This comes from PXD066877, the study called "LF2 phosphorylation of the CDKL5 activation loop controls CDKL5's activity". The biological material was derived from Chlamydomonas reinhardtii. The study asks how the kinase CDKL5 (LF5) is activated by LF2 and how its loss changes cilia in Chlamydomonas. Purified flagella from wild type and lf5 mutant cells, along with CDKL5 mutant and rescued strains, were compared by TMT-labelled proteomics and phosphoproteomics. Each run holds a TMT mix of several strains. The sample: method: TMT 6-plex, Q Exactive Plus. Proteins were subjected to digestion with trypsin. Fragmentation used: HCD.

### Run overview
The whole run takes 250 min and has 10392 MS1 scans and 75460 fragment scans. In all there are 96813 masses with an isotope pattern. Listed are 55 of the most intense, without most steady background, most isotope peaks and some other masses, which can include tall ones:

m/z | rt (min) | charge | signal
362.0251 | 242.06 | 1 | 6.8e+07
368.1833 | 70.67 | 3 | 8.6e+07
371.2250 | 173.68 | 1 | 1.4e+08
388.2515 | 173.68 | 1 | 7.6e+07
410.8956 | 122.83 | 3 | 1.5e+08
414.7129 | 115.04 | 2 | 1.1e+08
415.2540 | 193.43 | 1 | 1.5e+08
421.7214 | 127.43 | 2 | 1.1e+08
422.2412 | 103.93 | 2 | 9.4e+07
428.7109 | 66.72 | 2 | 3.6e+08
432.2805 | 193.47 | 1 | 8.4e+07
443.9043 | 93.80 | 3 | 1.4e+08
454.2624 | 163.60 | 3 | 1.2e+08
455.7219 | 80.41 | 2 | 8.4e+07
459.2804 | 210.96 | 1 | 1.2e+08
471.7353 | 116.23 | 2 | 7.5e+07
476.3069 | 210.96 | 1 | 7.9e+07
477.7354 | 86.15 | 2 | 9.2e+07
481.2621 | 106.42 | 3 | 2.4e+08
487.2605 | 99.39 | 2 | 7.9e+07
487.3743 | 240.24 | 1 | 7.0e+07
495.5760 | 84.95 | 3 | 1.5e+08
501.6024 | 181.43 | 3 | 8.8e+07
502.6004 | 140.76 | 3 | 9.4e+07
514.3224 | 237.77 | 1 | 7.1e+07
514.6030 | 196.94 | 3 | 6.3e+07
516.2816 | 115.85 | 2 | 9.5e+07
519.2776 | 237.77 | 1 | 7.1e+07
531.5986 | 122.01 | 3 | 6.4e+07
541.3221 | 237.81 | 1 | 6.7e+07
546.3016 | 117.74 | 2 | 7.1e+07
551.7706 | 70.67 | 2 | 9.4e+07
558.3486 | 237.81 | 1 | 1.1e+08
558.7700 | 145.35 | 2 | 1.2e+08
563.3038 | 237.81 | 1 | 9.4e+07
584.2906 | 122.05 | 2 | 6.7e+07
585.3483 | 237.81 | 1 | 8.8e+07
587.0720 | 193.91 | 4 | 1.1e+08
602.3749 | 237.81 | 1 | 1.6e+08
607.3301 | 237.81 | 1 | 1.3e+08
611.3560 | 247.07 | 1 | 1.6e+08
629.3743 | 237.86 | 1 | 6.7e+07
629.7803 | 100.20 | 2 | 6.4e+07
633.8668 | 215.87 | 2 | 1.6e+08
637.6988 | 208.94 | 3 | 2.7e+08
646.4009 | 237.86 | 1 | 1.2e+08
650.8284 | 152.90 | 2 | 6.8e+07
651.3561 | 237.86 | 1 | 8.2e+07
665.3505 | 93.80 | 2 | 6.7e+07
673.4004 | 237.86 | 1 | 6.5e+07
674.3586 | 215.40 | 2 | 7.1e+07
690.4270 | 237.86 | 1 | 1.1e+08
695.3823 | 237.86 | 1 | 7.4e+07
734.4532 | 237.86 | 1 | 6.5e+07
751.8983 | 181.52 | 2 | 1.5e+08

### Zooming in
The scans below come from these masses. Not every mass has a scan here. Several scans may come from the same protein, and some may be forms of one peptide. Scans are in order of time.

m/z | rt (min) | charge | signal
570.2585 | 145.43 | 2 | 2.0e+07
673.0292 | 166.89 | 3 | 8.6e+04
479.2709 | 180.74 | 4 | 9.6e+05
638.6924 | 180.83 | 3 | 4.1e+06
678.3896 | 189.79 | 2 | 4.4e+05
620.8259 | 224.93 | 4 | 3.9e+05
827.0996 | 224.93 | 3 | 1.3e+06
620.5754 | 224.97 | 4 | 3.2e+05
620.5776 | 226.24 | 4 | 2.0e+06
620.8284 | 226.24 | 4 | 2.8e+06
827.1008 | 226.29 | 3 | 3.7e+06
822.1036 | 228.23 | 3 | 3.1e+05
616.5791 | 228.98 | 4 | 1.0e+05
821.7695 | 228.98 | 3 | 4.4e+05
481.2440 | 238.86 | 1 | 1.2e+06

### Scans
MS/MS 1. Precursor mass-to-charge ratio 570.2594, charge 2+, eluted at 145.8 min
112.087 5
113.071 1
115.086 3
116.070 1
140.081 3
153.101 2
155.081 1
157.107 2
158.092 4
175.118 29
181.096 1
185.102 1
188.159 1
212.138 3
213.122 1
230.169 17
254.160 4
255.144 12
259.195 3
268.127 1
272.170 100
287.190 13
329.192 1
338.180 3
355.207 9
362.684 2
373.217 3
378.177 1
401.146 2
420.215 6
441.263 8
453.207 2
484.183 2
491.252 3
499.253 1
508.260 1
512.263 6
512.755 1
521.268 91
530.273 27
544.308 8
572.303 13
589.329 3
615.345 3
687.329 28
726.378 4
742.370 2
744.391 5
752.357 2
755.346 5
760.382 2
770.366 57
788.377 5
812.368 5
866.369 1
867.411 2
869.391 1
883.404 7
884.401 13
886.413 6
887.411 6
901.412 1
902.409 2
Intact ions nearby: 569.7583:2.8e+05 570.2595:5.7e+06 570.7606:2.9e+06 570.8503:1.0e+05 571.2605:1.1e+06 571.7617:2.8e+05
Putative IDs: {"[TMT6plex]-GPGMDT[Phospho]PR": "99%"}
Assigned peaks:
112.087 5 immonium R-NH3
113.071 1 ?
115.086 3 ?
116.070 1 ?
140.081 3 ?
153.101 2 ?
155.081 1 internal-PG
157.107 2 y1-H2O
158.092 4 y1-NH3
175.118 29 y1
181.096 1 ?
185.102 1 ?
188.159 1 ?
212.138 3 ?
213.122 1 ?
230.169 17 tag ion
254.160 4 y2-H2O
255.144 12 y2-NH3
259.195 3 a1
268.127 1 ?
272.170 100 y2
287.190 13 b1
329.192 1 ?
338.180 3 ?
355.207 9 y3-H3PO4
362.684 2 ?
373.217 3 ?
378.177 1 y7-H3PO4(2+)
401.146 2 internal-PGMD
420.215 6 ?
441.263 8 b3
453.207 2 ?
484.183 2 ?
491.252 3 ?
499.253 1 ?
508.260 1 ?
512.263 6 ?
512.755 1 ?
521.268 91 prec-H3PO4(2+)
530.273 27 ?
544.308 8 a4
572.303 13 b4
589.329 3 ?
615.345 3 ?
687.329 28 b5
726.378 4 ?
742.370 2 ?
744.391 5 ?
752.357 2 ?
755.346 5 y7-H3PO4
760.382 2 ?
770.366 57 b6-H3PO4
788.377 5 ?
812.368 5 ?
866.369 1 ?
867.411 2 b7-H3PO4
869.391 1 ?
883.404 7 ?
884.401 13 ?
886.413 6 ?
887.411 6 ?
901.412 1 ?
902.409 2 ?

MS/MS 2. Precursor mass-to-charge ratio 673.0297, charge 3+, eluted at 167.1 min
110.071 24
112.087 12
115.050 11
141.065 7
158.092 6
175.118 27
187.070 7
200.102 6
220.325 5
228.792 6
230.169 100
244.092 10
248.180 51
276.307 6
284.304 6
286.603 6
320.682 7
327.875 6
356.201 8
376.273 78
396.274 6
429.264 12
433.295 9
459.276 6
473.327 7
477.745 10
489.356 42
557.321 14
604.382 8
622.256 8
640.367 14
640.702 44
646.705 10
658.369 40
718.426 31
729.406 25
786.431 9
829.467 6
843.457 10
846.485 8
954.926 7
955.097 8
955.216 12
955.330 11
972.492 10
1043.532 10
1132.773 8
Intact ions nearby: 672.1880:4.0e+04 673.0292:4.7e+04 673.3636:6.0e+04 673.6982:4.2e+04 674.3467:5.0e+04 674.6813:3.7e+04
Putative IDs: {"[TMT6plex]-AQAGTAGGEAQQNDIK[TMT6plex]": "99%"}
Assigned peaks:
110.071 24 ?
112.087 12 ?
115.050 11 internal-GG
141.065 7 ?
158.092 6 ?
175.118 27 ?
187.070 7 internal-GE
200.102 6 internal-QA
220.325 5 ?
228.792 6 ?
230.169 100 tag ion
244.092 10 internal-GGE
248.180 51 ?
276.307 6 ?
284.304 6 ?
286.603 6 ?
320.682 7 ?
327.875 6 ?
356.201 8 ?
376.273 78 y1
396.274 6 ?
429.264 12 b2
433.295 9 ?
459.276 6 ?
473.327 7 ?
477.745 10 ?
489.356 42 y2
557.321 14 b4
604.382 8 y3
622.256 8 ?
640.367 14 b5-H2O
640.702 44 ?
646.705 10 ?
658.369 40 b5
718.426 31 y4
729.406 25 b6
786.431 9 b7
829.467 6 y5-NH3
843.457 10 b8
846.485 8 y5
954.926 7 ?
955.097 8 ?
955.216 12 ?
955.330 11 ?
972.492 10 b9
1043.532 10 b10
1132.773 8 ?

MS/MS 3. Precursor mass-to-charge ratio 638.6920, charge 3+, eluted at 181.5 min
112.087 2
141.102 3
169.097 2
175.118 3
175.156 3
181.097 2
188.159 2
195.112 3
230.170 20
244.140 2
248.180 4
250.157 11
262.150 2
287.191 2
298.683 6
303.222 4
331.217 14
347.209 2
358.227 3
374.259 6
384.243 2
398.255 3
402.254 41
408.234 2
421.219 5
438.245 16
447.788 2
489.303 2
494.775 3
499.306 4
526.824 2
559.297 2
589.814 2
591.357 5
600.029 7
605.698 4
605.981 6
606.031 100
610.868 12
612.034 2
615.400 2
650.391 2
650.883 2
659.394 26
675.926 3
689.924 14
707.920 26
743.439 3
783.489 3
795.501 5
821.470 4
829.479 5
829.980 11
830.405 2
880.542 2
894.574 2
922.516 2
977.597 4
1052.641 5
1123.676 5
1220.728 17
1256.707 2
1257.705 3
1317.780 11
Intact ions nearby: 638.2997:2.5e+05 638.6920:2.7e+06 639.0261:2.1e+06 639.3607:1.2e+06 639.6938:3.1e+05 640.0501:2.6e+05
Putative IDs: {"[TMT6plex]-TAPPPAGTVK[TMT6plex]PPS[Phospho]R": "99%"}
Assigned peaks:
112.087 2 immonium R-NH3
141.102 3 internal-AP-CO
169.097 2 internal-AP
175.118 3 y1
175.156 3 ?
181.097 2 ?
188.159 2 ?
195.112 3 internal-PP
230.170 20 tag ion
244.140 2 y2-H3PO4
248.180 4 ?
250.157 11 ?
262.150 2 ?
287.191 2 ?
298.683 6 ?
303.222 4 a1
331.217 14 b1
347.209 2 ?
358.227 3 ?
374.259 6 a2
384.243 2 b2-H2O
398.255 3 y5-H3PO4(2+)
402.254 41 b2
408.234 2 ?
421.219 5 ?
438.245 16 y4-H3PO4
447.788 2 y6-H3PO4(2+)
489.303 2 ?
494.775 3 ?
499.306 4 b3
526.824 2 y8-H3PO4(2+)
559.297 2 ?
589.814 2 ?
591.357 5 ?
600.029 7 ?
605.698 4 ?
605.981 6 ?
606.031 100 prec-H3PO4(3+)
610.868 12 y10-H3PO4(2+)
612.034 2 ?
615.400 2 internal-GTVK[TMT6plex]
650.391 2 ?
650.883 2 ?
659.394 26 y11-H3PO4(2+)
675.926 3 ?
689.924 14 b10(2+)
707.920 26 y12-H3PO4(2+)
743.439 3 y13-H3PO4(2+)
783.489 3 internal-PAGTVK[TMT6plex]
795.501 5 y5-H3PO4
821.470 4 b7
829.479 5 ?
829.980 11 ?
830.405 2 ?
880.542 2 ?
894.574 2 y6-H3PO4
922.516 2 b8
977.597 4 ?
1052.641 5 y8-H3PO4
1123.676 5 y9-H3PO4
1220.728 17 y10-H3PO4
1256.707 2 ?
1257.705 3 ?
1317.780 11 y11-H3PO4

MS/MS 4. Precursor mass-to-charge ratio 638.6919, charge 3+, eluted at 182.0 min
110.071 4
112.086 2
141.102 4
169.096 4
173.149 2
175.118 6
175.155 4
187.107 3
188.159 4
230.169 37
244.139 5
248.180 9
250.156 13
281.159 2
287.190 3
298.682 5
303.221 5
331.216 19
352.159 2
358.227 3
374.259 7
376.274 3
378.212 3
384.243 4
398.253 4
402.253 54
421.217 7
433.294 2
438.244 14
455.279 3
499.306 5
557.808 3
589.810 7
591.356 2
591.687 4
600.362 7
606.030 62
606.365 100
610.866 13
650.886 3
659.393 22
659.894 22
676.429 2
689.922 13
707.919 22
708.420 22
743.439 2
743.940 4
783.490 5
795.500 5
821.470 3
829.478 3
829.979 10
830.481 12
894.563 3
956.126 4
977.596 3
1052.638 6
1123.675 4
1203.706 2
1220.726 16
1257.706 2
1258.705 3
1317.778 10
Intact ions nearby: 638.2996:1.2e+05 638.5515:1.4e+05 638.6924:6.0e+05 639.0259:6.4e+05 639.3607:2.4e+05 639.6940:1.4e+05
Same precursor as scan 3. Shared peaks include scan 3's b1, b2, b3, b7, b10(2+) and y1.
Putative IDs: {"[TMT6plex]-TAPPPAGTVK[TMT6plex]PPS[Phospho]R": "99%"}
Assigned peaks:
110.071 4 ?
112.086 2 immonium R-NH3
141.102 4 internal-AP-CO
169.096 4 internal-AP
173.149 2 ?
175.118 6 y1
175.155 4 ?
187.107 3 ?
188.159 4 ?
230.169 37 tag ion
244.139 5 y2-H3PO4
248.180 9 ?
250.156 13 ?
281.159 2 ?
287.190 3 ?
298.682 5 ?
303.221 5 a1
331.216 19 b1
352.159 2 ?
358.227 3 ?
374.259 7 a2
376.274 3 ?
378.212 3 ?
384.243 4 b2-H2O
398.253 4 y5-H3PO4(2+)
402.253 54 b2
421.217 7 ?
433.294 2 ?
438.244 14 y4-H3PO4
455.279 3 ?
499.306 5 b3
557.808 3 ?
589.810 7 ?
591.356 2 ?
591.687 4 ?
600.362 7 ?
606.030 62 prec-H3PO4(3+)
606.365 100 prec-H3PO4(3+) isotope
610.866 13 y10-H3PO4(2+)
650.886 3 ?
659.393 22 y11-H3PO4(2+)
659.894 22 y11-H3PO4(2+) isotope
676.429 2 ?
689.922 13 b10(2+)
707.919 22 y12-H3PO4(2+)
708.420 22 y12-H3PO4(2+) isotope
743.439 2 y13-H3PO4(2+)
743.940 4 y13-H3PO4(2+) isotope
783.490 5 internal-PAGTVK[TMT6plex]
795.500 5 y5-H3PO4
821.470 3 b7
829.478 3 ?
829.979 10 ?
830.481 12 ?
894.563 3 y6-H3PO4
956.126 4 ?
977.596 3 ?
1052.638 6 y8-H3PO4
1123.675 4 y9-H3PO4
1203.706 2 ?
1220.726 16 y10-H3PO4
1257.706 2 ?
1258.705 3 ?
1317.778 10 y11-H3PO4

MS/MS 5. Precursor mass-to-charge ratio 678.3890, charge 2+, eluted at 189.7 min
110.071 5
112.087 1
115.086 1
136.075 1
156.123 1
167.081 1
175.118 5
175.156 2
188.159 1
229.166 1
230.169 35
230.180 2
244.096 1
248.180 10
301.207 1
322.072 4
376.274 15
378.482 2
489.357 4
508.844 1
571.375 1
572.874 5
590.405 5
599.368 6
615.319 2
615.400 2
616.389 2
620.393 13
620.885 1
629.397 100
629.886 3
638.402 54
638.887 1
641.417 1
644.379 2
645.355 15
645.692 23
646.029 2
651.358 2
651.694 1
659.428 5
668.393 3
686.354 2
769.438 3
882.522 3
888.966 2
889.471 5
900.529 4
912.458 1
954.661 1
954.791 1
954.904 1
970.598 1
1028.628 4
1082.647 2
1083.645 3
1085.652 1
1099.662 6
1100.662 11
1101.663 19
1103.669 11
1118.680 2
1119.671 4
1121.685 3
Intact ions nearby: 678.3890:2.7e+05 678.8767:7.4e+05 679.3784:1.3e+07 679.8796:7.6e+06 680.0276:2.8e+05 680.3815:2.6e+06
Putative IDs: {"[Acetyl]-AQK[TMT6plex]S[Phospho]TLK[TMT6plex]": "90%"}
Assigned peaks:
110.071 5 ?
112.087 1 ?
115.086 1 ?
136.075 1 ?
156.123 1 ?
167.081 1 ?
175.118 5 ?
175.156 2 ?
188.159 1 ?
229.166 1 ?
230.169 35 tag ion
230.180 2 ?
244.096 1 ?
248.180 10 ?
301.207 1 ?
322.072 4 ?
376.274 15 y1
378.482 2 ?
489.357 4 y2
508.844 1 y5-H3PO4(2+)
571.375 1 a3
572.874 5 y6-H3PO4(2+)
590.405 5 y3
599.368 6 b3
615.319 2 ?
615.400 2 ?
616.389 2 ?
620.393 13 ?
620.885 1 ?
629.397 100 prec-H3PO4(2+)
629.886 3 ?
638.402 54 ?
638.887 1 ?
641.417 1 ?
644.379 2 ?
645.355 15 ?
645.692 23 ?
646.029 2 ?
651.358 2 ?
651.694 1 ?
659.428 5 y4-H3PO4
668.393 3 b4-H3PO4
686.354 2 ?
769.438 3 b5-H3PO4
882.522 3 b6-H3PO4
888.966 2 ?
889.471 5 ?
900.529 4 ?
912.458 1 ?
954.661 1 ?
954.791 1 ?
954.904 1 ?
970.598 1 ?
1028.628 4 ?
1082.647 2 ?
1083.645 3 ?
1085.652 1 ?
1099.662 6 ?
1100.662 11 ?
1101.663 19 ?
1103.669 11 ?
1118.680 2 ?
1119.671 4 ?
1121.685 3 ?

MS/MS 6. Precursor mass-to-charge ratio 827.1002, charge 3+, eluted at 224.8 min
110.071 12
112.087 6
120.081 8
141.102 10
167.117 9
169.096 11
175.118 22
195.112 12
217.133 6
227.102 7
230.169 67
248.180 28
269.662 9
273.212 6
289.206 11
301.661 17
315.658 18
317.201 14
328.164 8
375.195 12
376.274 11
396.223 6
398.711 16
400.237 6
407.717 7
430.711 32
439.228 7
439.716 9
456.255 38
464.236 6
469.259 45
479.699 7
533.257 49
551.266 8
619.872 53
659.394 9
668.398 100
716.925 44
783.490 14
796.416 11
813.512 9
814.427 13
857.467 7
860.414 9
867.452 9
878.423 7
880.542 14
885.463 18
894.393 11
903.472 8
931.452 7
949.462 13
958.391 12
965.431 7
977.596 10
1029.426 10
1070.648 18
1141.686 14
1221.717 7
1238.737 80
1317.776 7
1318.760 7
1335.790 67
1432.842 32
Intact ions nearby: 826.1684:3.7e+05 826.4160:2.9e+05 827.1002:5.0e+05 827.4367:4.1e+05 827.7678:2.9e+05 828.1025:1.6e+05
Putative IDs: {"[TMT6plex]-SM[Oxidation]S[Phospho]PFTAPPPAGTVK[TMT6plex]PPSR": "98%"}
Assigned peaks:
110.071 12 ?
112.087 6 immonium R-NH3
120.081 8 immonium F
141.102 10 internal-AP-CO
167.117 9 internal-PP-CO
169.096 11 internal-AP
175.118 22 y1
195.112 12 internal-PP
217.133 6 ?
227.102 7 ?
230.169 67 tag ion
248.180 28 ?
269.662 9 ?
273.212 6 ?
289.206 11 a1
301.661 17 ?
315.658 18 ?
317.201 14 b1
328.164 8 ?
375.195 12 ?
376.274 11 ?
396.223 6 ?
398.711 16 ?
400.237 6 b2-CH4SO
407.717 7 ?
430.711 32 ?
439.228 7 y4-NH3
439.716 9 ?
456.255 38 y4
464.236 6 b2
469.259 45 ?
479.699 7 ?
533.257 49 b3-H3PO4
551.266 8 ?
619.872 53 y10(2+)
659.394 9 y11-H2O(2+)
668.398 100 y11(2+)
716.925 44 y12(2+)
783.490 14 internal-PAGTVK[TMT6plex]
796.416 11 ?
813.512 9 y5
814.427 13 ?
857.467 7 ?
860.414 9 ?
867.452 9 ?
878.423 7 b6-H3PO4
880.542 14 ?
885.463 18 ?
894.393 11 ?
903.472 8 ?
931.452 7 ?
949.462 13 b7-H3PO4
958.391 12 b6-H2O
965.431 7 ?
977.596 10 ?
1029.426 10 b7-H2O
1070.648 18 y8
1141.686 14 y9
1221.717 7 y10-NH3
1238.737 80 y10
1317.776 7 y11-H2O
1318.760 7 y11-NH3
1335.790 67 y11
1432.842 32 y12

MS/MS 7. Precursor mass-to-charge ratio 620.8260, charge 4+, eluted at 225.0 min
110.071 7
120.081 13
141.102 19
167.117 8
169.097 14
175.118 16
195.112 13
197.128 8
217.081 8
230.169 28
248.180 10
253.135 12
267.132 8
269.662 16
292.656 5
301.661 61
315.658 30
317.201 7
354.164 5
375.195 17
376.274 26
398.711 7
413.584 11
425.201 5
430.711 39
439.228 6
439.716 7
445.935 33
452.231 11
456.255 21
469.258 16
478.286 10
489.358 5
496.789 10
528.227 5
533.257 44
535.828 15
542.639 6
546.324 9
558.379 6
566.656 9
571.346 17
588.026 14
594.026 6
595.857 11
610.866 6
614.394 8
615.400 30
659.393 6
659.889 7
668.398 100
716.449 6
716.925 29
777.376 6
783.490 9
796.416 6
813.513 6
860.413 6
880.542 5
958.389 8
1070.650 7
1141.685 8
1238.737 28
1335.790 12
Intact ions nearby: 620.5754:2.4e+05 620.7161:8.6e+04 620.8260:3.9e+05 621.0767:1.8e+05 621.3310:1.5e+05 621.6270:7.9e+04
Putative IDs: {"[TMT6plex]-SM[Oxidation]S[Phospho]PFTAPPPAGTVK[TMT6plex]PPSR via the M+1 peak": "95%"}
Assigned peaks:
110.071 7 ?
120.081 13 immonium F
141.102 19 internal-AP-CO
167.117 8 internal-PP-CO
169.097 14 internal-AP
175.118 16 y1
195.112 13 internal-PP
197.128 8 ?
217.081 8 ?
230.169 28 tag ion
248.180 10 ?
253.135 12 ?
267.132 8 ?
269.662 16 ?
292.656 5 ?
301.661 61 ?
315.658 30 ?
317.201 7 b1
354.164 5 ?
375.195 17 ?
376.274 26 ?
398.711 7 ?
413.584 11 y10(3+)
425.201 5 ?
430.711 39 ?
439.228 6 y4-NH3
439.716 7 ?
445.935 33 y11(3+)
452.231 11 ?
456.255 21 y4
469.258 16 ?
478.286 10 y12(3+)
489.358 5 ?
496.789 10 ?
528.227 5 ?
533.257 44 b3-H3PO4
535.828 15 y8(2+)
542.639 6 ?
546.324 9 ?
558.379 6 internal-TVK[TMT6plex]
566.656 9 ?
571.346 17 y9(2+)
588.026 14 ?
594.026 6 ?
595.857 11 ?
610.866 6 y10-H2O(2+)
614.394 8 ?
615.400 30 internal-GTVK[TMT6plex]
659.393 6 y11-H2O(2+)
659.889 7 y11-NH3(2+)
668.398 100 y11(2+)
716.449 6 ?
716.925 29 y12(2+)
777.376 6 b5-H3PO4
783.490 9 internal-PAGTVK[TMT6plex]
796.416 6 ?
813.513 6 y5
860.413 6 ?
880.542 5 ?
958.389 8 b6-H2O
1070.650 7 y8
1141.685 8 y9
1238.737 28 y10
1335.790 12 y11

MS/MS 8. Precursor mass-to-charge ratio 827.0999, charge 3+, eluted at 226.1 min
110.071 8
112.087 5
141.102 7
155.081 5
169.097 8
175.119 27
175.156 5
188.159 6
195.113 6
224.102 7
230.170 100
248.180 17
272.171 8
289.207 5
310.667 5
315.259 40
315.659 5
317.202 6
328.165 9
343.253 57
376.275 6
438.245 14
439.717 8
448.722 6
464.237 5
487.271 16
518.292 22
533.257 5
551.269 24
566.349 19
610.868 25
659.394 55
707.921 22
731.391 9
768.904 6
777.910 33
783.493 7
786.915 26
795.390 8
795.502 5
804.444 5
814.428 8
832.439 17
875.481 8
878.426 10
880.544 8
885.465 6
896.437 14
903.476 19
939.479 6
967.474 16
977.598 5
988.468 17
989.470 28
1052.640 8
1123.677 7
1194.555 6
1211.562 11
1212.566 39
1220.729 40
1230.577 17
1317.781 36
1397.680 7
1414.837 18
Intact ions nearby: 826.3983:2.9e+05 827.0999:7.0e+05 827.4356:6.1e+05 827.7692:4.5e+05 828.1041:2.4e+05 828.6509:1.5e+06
The same precursor as scan 6. A modification may sit on another residue here, which would move the fragments between the two sites. Recurring here: scan 6's b1, b2 and y1.
Putative IDs: {"[TMT6plex]-SM[Oxidation]SPFTAPPPAGTVK[TMT6plex]PPS[Phospho]R": "99%"}
Assigned peaks:
110.071 8 ?
112.087 5 immonium R-NH3
141.102 7 ?
155.081 5 ?
169.097 8 ?
175.119 27 y1
175.156 5 ?
188.159 6 ?
195.113 6 ?
224.102 7 ?
230.170 100 tag ion
248.180 17 ?
272.171 8 ?
289.207 5 a1
310.667 5 ?
315.259 40 ?
315.659 5 ?
317.202 6 b1
328.165 9 ?
343.253 57 ?
376.275 6 ?
438.245 14 y4-H3PO4
439.717 8 ?
448.722 6 ?
464.237 5 b2
487.271 16 b3-CH4SO
518.292 22 ?
533.257 5 b3-H2O
551.269 24 b3
566.349 19 ?
610.868 25 y10-H3PO4(2+)
659.394 55 y11-H3PO4(2+)
707.921 22 y12-H3PO4(2+)
731.391 9 b5-CH4SO
768.904 6 ?
777.910 33 ?
783.493 7 internal-PAGTVK[TMT6plex]
786.915 26 ?
795.390 8 b5
795.502 5 y5-H3PO4
804.444 5 ?
814.428 8 ?
832.439 17 b6-CH4SO
875.481 8 ?
878.426 10 b6-H2O
880.544 8 ?
885.465 6 ?
896.437 14 b6
903.476 19 b7-CH4SO
939.479 6 a7
967.474 16 b7
977.598 5 ?
988.468 17 ?
989.470 28 ?
1052.640 8 y8-H3PO4
1123.677 7 y9-H3PO4
1194.555 6 ?
1211.562 11 ?
1212.566 39 ?
1220.729 40 y10-H3PO4
1230.577 17 ?
1317.781 36 y11-H3PO4
1397.680 7 ?
1414.837 18 y12-H3PO4

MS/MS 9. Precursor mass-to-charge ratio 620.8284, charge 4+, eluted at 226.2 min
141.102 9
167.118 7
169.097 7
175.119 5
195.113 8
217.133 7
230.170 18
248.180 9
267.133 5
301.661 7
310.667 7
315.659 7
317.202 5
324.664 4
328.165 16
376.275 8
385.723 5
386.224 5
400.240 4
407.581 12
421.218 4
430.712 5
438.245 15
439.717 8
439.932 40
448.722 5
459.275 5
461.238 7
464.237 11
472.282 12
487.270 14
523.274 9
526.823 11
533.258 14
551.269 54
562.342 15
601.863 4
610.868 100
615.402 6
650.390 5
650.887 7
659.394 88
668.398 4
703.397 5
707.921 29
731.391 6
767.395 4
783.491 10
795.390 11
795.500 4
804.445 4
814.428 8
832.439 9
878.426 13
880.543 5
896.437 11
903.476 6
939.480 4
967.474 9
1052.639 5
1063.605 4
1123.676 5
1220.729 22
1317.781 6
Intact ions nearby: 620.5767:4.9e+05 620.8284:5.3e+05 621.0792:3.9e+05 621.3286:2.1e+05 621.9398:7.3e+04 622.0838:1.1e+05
Putative IDs: {"[TMT6plex]-SM[Oxidation]SPFTAPPPAGTVK[TMT6plex]PPS[Phospho]R via the M+1 peak": "98%"}
Assigned peaks:
141.102 9 internal-AP-CO
167.118 7 internal-PP-CO
169.097 7 internal-AP
175.119 5 y1
195.113 8 internal-PP
217.133 7 ?
230.170 18 tag ion
248.180 9 ?
267.133 5 ?
301.661 7 ?
310.667 7 ?
315.659 7 ?
317.202 5 b1
324.664 4 ?
328.165 16 ?
376.275 8 ?
385.723 5 ?
386.224 5 ?
400.240 4 b2-CH4SO
407.581 12 ?
421.218 4 ?
430.712 5 ?
438.245 15 y4-H3PO4
439.717 8 ?
439.932 40 ?
448.722 5 ?
459.275 5 ?
461.238 7 ?
464.237 11 b2
472.282 12 ?
487.270 14 b3-CH4SO
523.274 9 a3
526.823 11 y8-H3PO4(2+)
533.258 14 b3-H2O
551.269 54 b3
562.342 15 y9-H3PO4(2+)
601.863 4 ?
610.868 100 y10-H3PO4(2+)
615.402 6 internal-GTVK[TMT6plex]
650.390 5 ?
650.887 7 ?
659.394 88 y11-H3PO4(2+)
668.398 4 ?
703.397 5 ?
707.921 29 y12-H3PO4(2+)
731.391 6 b5-CH4SO
767.395 4 a5
783.491 10 internal-PAGTVK[TMT6plex]
795.390 11 b5
795.500 4 y5-H3PO4
804.445 4 ?
814.428 8 ?
832.439 9 b6-CH4SO
878.426 13 b6-H2O
880.543 5 ?
896.437 11 b6
903.476 6 b7-CH4SO
939.480 4 a7
967.474 9 b7
1052.639 5 y8-H3PO4
1063.605 4 ?
1123.676 5 y9-H3PO4
1220.729 22 y10-H3PO4
1317.781 6 y11-H3PO4

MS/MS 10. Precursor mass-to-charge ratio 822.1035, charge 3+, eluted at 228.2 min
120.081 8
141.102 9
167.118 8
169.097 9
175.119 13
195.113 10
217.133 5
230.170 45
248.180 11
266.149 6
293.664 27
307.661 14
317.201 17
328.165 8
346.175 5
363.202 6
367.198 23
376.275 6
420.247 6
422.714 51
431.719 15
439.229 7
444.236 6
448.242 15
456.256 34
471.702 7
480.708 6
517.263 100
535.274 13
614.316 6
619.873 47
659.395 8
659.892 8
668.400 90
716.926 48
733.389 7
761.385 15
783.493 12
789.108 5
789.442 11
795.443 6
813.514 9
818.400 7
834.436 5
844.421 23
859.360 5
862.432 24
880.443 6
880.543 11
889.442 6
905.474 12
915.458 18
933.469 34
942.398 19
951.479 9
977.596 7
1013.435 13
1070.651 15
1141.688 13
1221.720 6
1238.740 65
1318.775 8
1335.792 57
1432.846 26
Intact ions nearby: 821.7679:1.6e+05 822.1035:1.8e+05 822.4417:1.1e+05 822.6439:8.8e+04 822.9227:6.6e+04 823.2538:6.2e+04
Putative IDs: {"[TMT6plex]-SMS[Phospho]PFTAPPPAGTVK[TMT6plex]PPSR via the M+1 peak": "99%"}
Assigned peaks:
120.081 8 immonium F
141.102 9 internal-AP-CO
167.118 8 internal-PP-CO
169.097 9 internal-AP
175.119 13 y1
195.113 10 internal-PP
217.133 5 ?
230.170 45 tag ion
248.180 11 ?
266.149 6 internal-APP
293.664 27 ?
307.661 14 ?
317.201 17 b1
328.165 8 internal-PFT-H2O
346.175 5 internal-PFT
363.202 6 internal-APPP
367.198 23 internal-TAPP
376.275 6 ?
420.247 6 a2
422.714 51 ?
431.719 15 ?
439.229 7 y4-NH3
444.236 6 ?
448.242 15 b2
456.256 34 y4
471.702 7 ?
480.708 6 ?
517.263 100 b3-H3PO4
535.274 13 ?
614.316 6 b4-H3PO4
619.873 47 y10(2+)
659.395 8 y11-H2O(2+)
659.892 8 y11-NH3(2+)
668.400 90 y11(2+)
716.926 48 y12(2+)
733.389 7 ?
761.385 15 b5-H3PO4
783.493 12 internal-PAGTVK[TMT6plex]
789.108 5 prec-H3PO4(3+)
789.442 11 prec-H3PO4(3+) isotope
795.443 6 ?
813.514 9 y5
818.400 7 ?
834.436 5 ?
844.421 23 ?
859.360 5 b5
862.432 24 b6-H3PO4
880.443 6 ?
880.543 11 ?
889.442 6 ?
905.474 12 ?
915.458 18 ?
933.469 34 b7-H3PO4
942.398 19 b6-H2O
951.479 9 ?
977.596 7 ?
1013.435 13 b7-H2O
1070.651 15 y8
1141.688 13 y9
1221.720 6 y10-NH3
1238.740 65 y10
1318.775 8 y11-NH3
1335.792 57 y11
1432.846 26 y12

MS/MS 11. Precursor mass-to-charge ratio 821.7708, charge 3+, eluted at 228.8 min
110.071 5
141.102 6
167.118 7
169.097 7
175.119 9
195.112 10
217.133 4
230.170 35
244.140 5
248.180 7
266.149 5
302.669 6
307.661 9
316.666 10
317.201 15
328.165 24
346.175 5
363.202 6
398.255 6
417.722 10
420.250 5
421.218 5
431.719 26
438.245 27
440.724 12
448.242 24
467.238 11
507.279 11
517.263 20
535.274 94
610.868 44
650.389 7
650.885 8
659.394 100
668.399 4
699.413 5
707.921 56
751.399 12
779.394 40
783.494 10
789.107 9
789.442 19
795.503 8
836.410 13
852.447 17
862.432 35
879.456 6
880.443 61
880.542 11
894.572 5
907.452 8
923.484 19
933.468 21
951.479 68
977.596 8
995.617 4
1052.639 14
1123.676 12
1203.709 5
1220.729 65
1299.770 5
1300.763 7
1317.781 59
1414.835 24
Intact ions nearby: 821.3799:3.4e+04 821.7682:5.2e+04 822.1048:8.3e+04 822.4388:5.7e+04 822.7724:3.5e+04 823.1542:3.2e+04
Compared with scan 8, this peptide measures about 15.99 Da lighter. Recurring here: that scan's b1 and y1. Shifted by that mass: that scan's b2 to 448.242, b3 to 535.274, b5 to 779.394, b6 to 880.443, b7 to 951.479.
Putative IDs: {"[TMT6plex]-SMSPFTAPPPAGTVK[TMT6plex]PPS[Phospho]R": "99%"}
Assigned peaks:
110.071 5 ?
141.102 6 internal-AP-CO
167.118 7 internal-PP-CO
169.097 7 internal-AP
175.119 9 y1
195.112 10 internal-PP
217.133 4 ?
230.170 35 tag ion
244.140 5 y2-H3PO4
248.180 7 ?
266.149 5 internal-APP
302.669 6 ?
307.661 9 ?
316.666 10 ?
317.201 15 b1
328.165 24 internal-PFT-H2O
346.175 5 internal-PFT
363.202 6 internal-APPP
398.255 6 y5-H3PO4(2+)
417.722 10 ?
420.250 5 a2
421.218 5 ?
431.719 26 ?
438.245 27 y4-H3PO4
440.724 12 ?
448.242 24 b2
467.238 11 ?
507.279 11 a3
517.263 20 b3-H2O
535.274 94 b3
610.868 44 y10-H3PO4(2+)
650.389 7 ?
650.885 8 ?
659.394 100 y11-H3PO4(2+)
668.399 4 ?
699.413 5 ?
707.921 56 y12-H3PO4(2+)
751.399 12 a5
779.394 40 b5
783.494 10 internal-PAGTVK[TMT6plex]
789.107 9 prec-H3PO4(3+)
789.442 19 prec-H3PO4(3+) isotope
795.503 8 y5-H3PO4
836.410 13 ?
852.447 17 a6
862.432 35 b6-H2O
879.456 6 ?
880.443 61 b6
880.542 11 ?
894.572 5 y6-H3PO4
907.452 8 ?
923.484 19 a7
933.468 21 b7-H2O
951.479 68 b7
977.596 8 ?
995.617 4 y7-H3PO4
1052.639 14 y8-H3PO4
1123.676 12 y9-H3PO4
1203.709 5 ?
1220.729 65 y10-H3PO4
1299.770 5 ?
1300.763 7 ?
1317.781 59 y11-H3PO4
1414.835 24 y12-H3PO4

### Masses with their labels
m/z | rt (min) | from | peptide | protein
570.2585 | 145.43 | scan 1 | [TMT6plex]-GPGMDT[Phospho]PR | Uncharacterized protein (A8IPZ5)
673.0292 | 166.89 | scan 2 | [TMT6plex]-AQAGTAGGEAQQNDIK[TMT6plex] | Uncharacterized protein (A8IPZ5)
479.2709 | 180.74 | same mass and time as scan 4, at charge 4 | [TMT6plex]-TAPPPAGTVK[TMT6plex]PPS[Phospho]R | Uncharacterized protein (A8IPZ5)
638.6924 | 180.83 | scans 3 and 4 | [TMT6plex]-TAPPPAGTVK[TMT6plex]PPS[Phospho]R | Uncharacterized protein (A8IPZ5)
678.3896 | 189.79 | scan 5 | [Acetyl]-AQK[TMT6plex]S[Phospho]TLK[TMT6plex] | Uncharacterized protein (A8IPZ5)
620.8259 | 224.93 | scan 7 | [TMT6plex]-SM[Oxidation]S[Phospho]PFTAPPPAGTVK[TMT6plex]PPSR via the M+1 peak | Uncharacterized protein (A8IPZ5)
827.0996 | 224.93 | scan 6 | [TMT6plex]-SM[Oxidation]S[Phospho]PFTAPPPAGTVK[TMT6plex]PPSR | Uncharacterized protein (A8IPZ5)
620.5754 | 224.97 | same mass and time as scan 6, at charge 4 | [TMT6plex]-SM[Oxidation]S[Phospho]PFTAPPPAGTVK[TMT6plex]PPSR | Uncharacterized protein (A8IPZ5)
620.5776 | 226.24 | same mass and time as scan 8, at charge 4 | [TMT6plex]-SM[Oxidation]SPFTAPPPAGTVK[TMT6plex]PPS[Phospho]R | Uncharacterized protein (A8IPZ5)
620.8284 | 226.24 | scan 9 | [TMT6plex]-SM[Oxidation]SPFTAPPPAGTVK[TMT6plex]PPS[Phospho]R via the M+1 peak | Uncharacterized protein (A8IPZ5)
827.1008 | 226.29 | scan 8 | [TMT6plex]-SM[Oxidation]SPFTAPPPAGTVK[TMT6plex]PPS[Phospho]R | Uncharacterized protein (A8IPZ5)
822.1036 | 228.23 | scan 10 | [TMT6plex]-SMS[Phospho]PFTAPPPAGTVK[TMT6plex]PPSR via the M+1 peak | Uncharacterized protein (A8IPZ5)
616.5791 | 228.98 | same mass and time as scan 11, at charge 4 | [TMT6plex]-SMSPFTAPPPAGTVK[TMT6plex]PPS[Phospho]R | Uncharacterized protein (A8IPZ5)
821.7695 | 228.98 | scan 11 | [TMT6plex]-SMSPFTAPPPAGTVK[TMT6plex]PPS[Phospho]R | Uncharacterized protein (A8IPZ5)
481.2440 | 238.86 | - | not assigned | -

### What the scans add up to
- Scans 1, 2, 3, 4, 5, 6, 7, 8, 9, 10 and 11: 5 peptides of Uncharacterized protein (CHLRE_17g703850v5, A8IPZ5). These scans cover residues 2-8, 38-56, 68-75 and 111-126 of its 749 residues.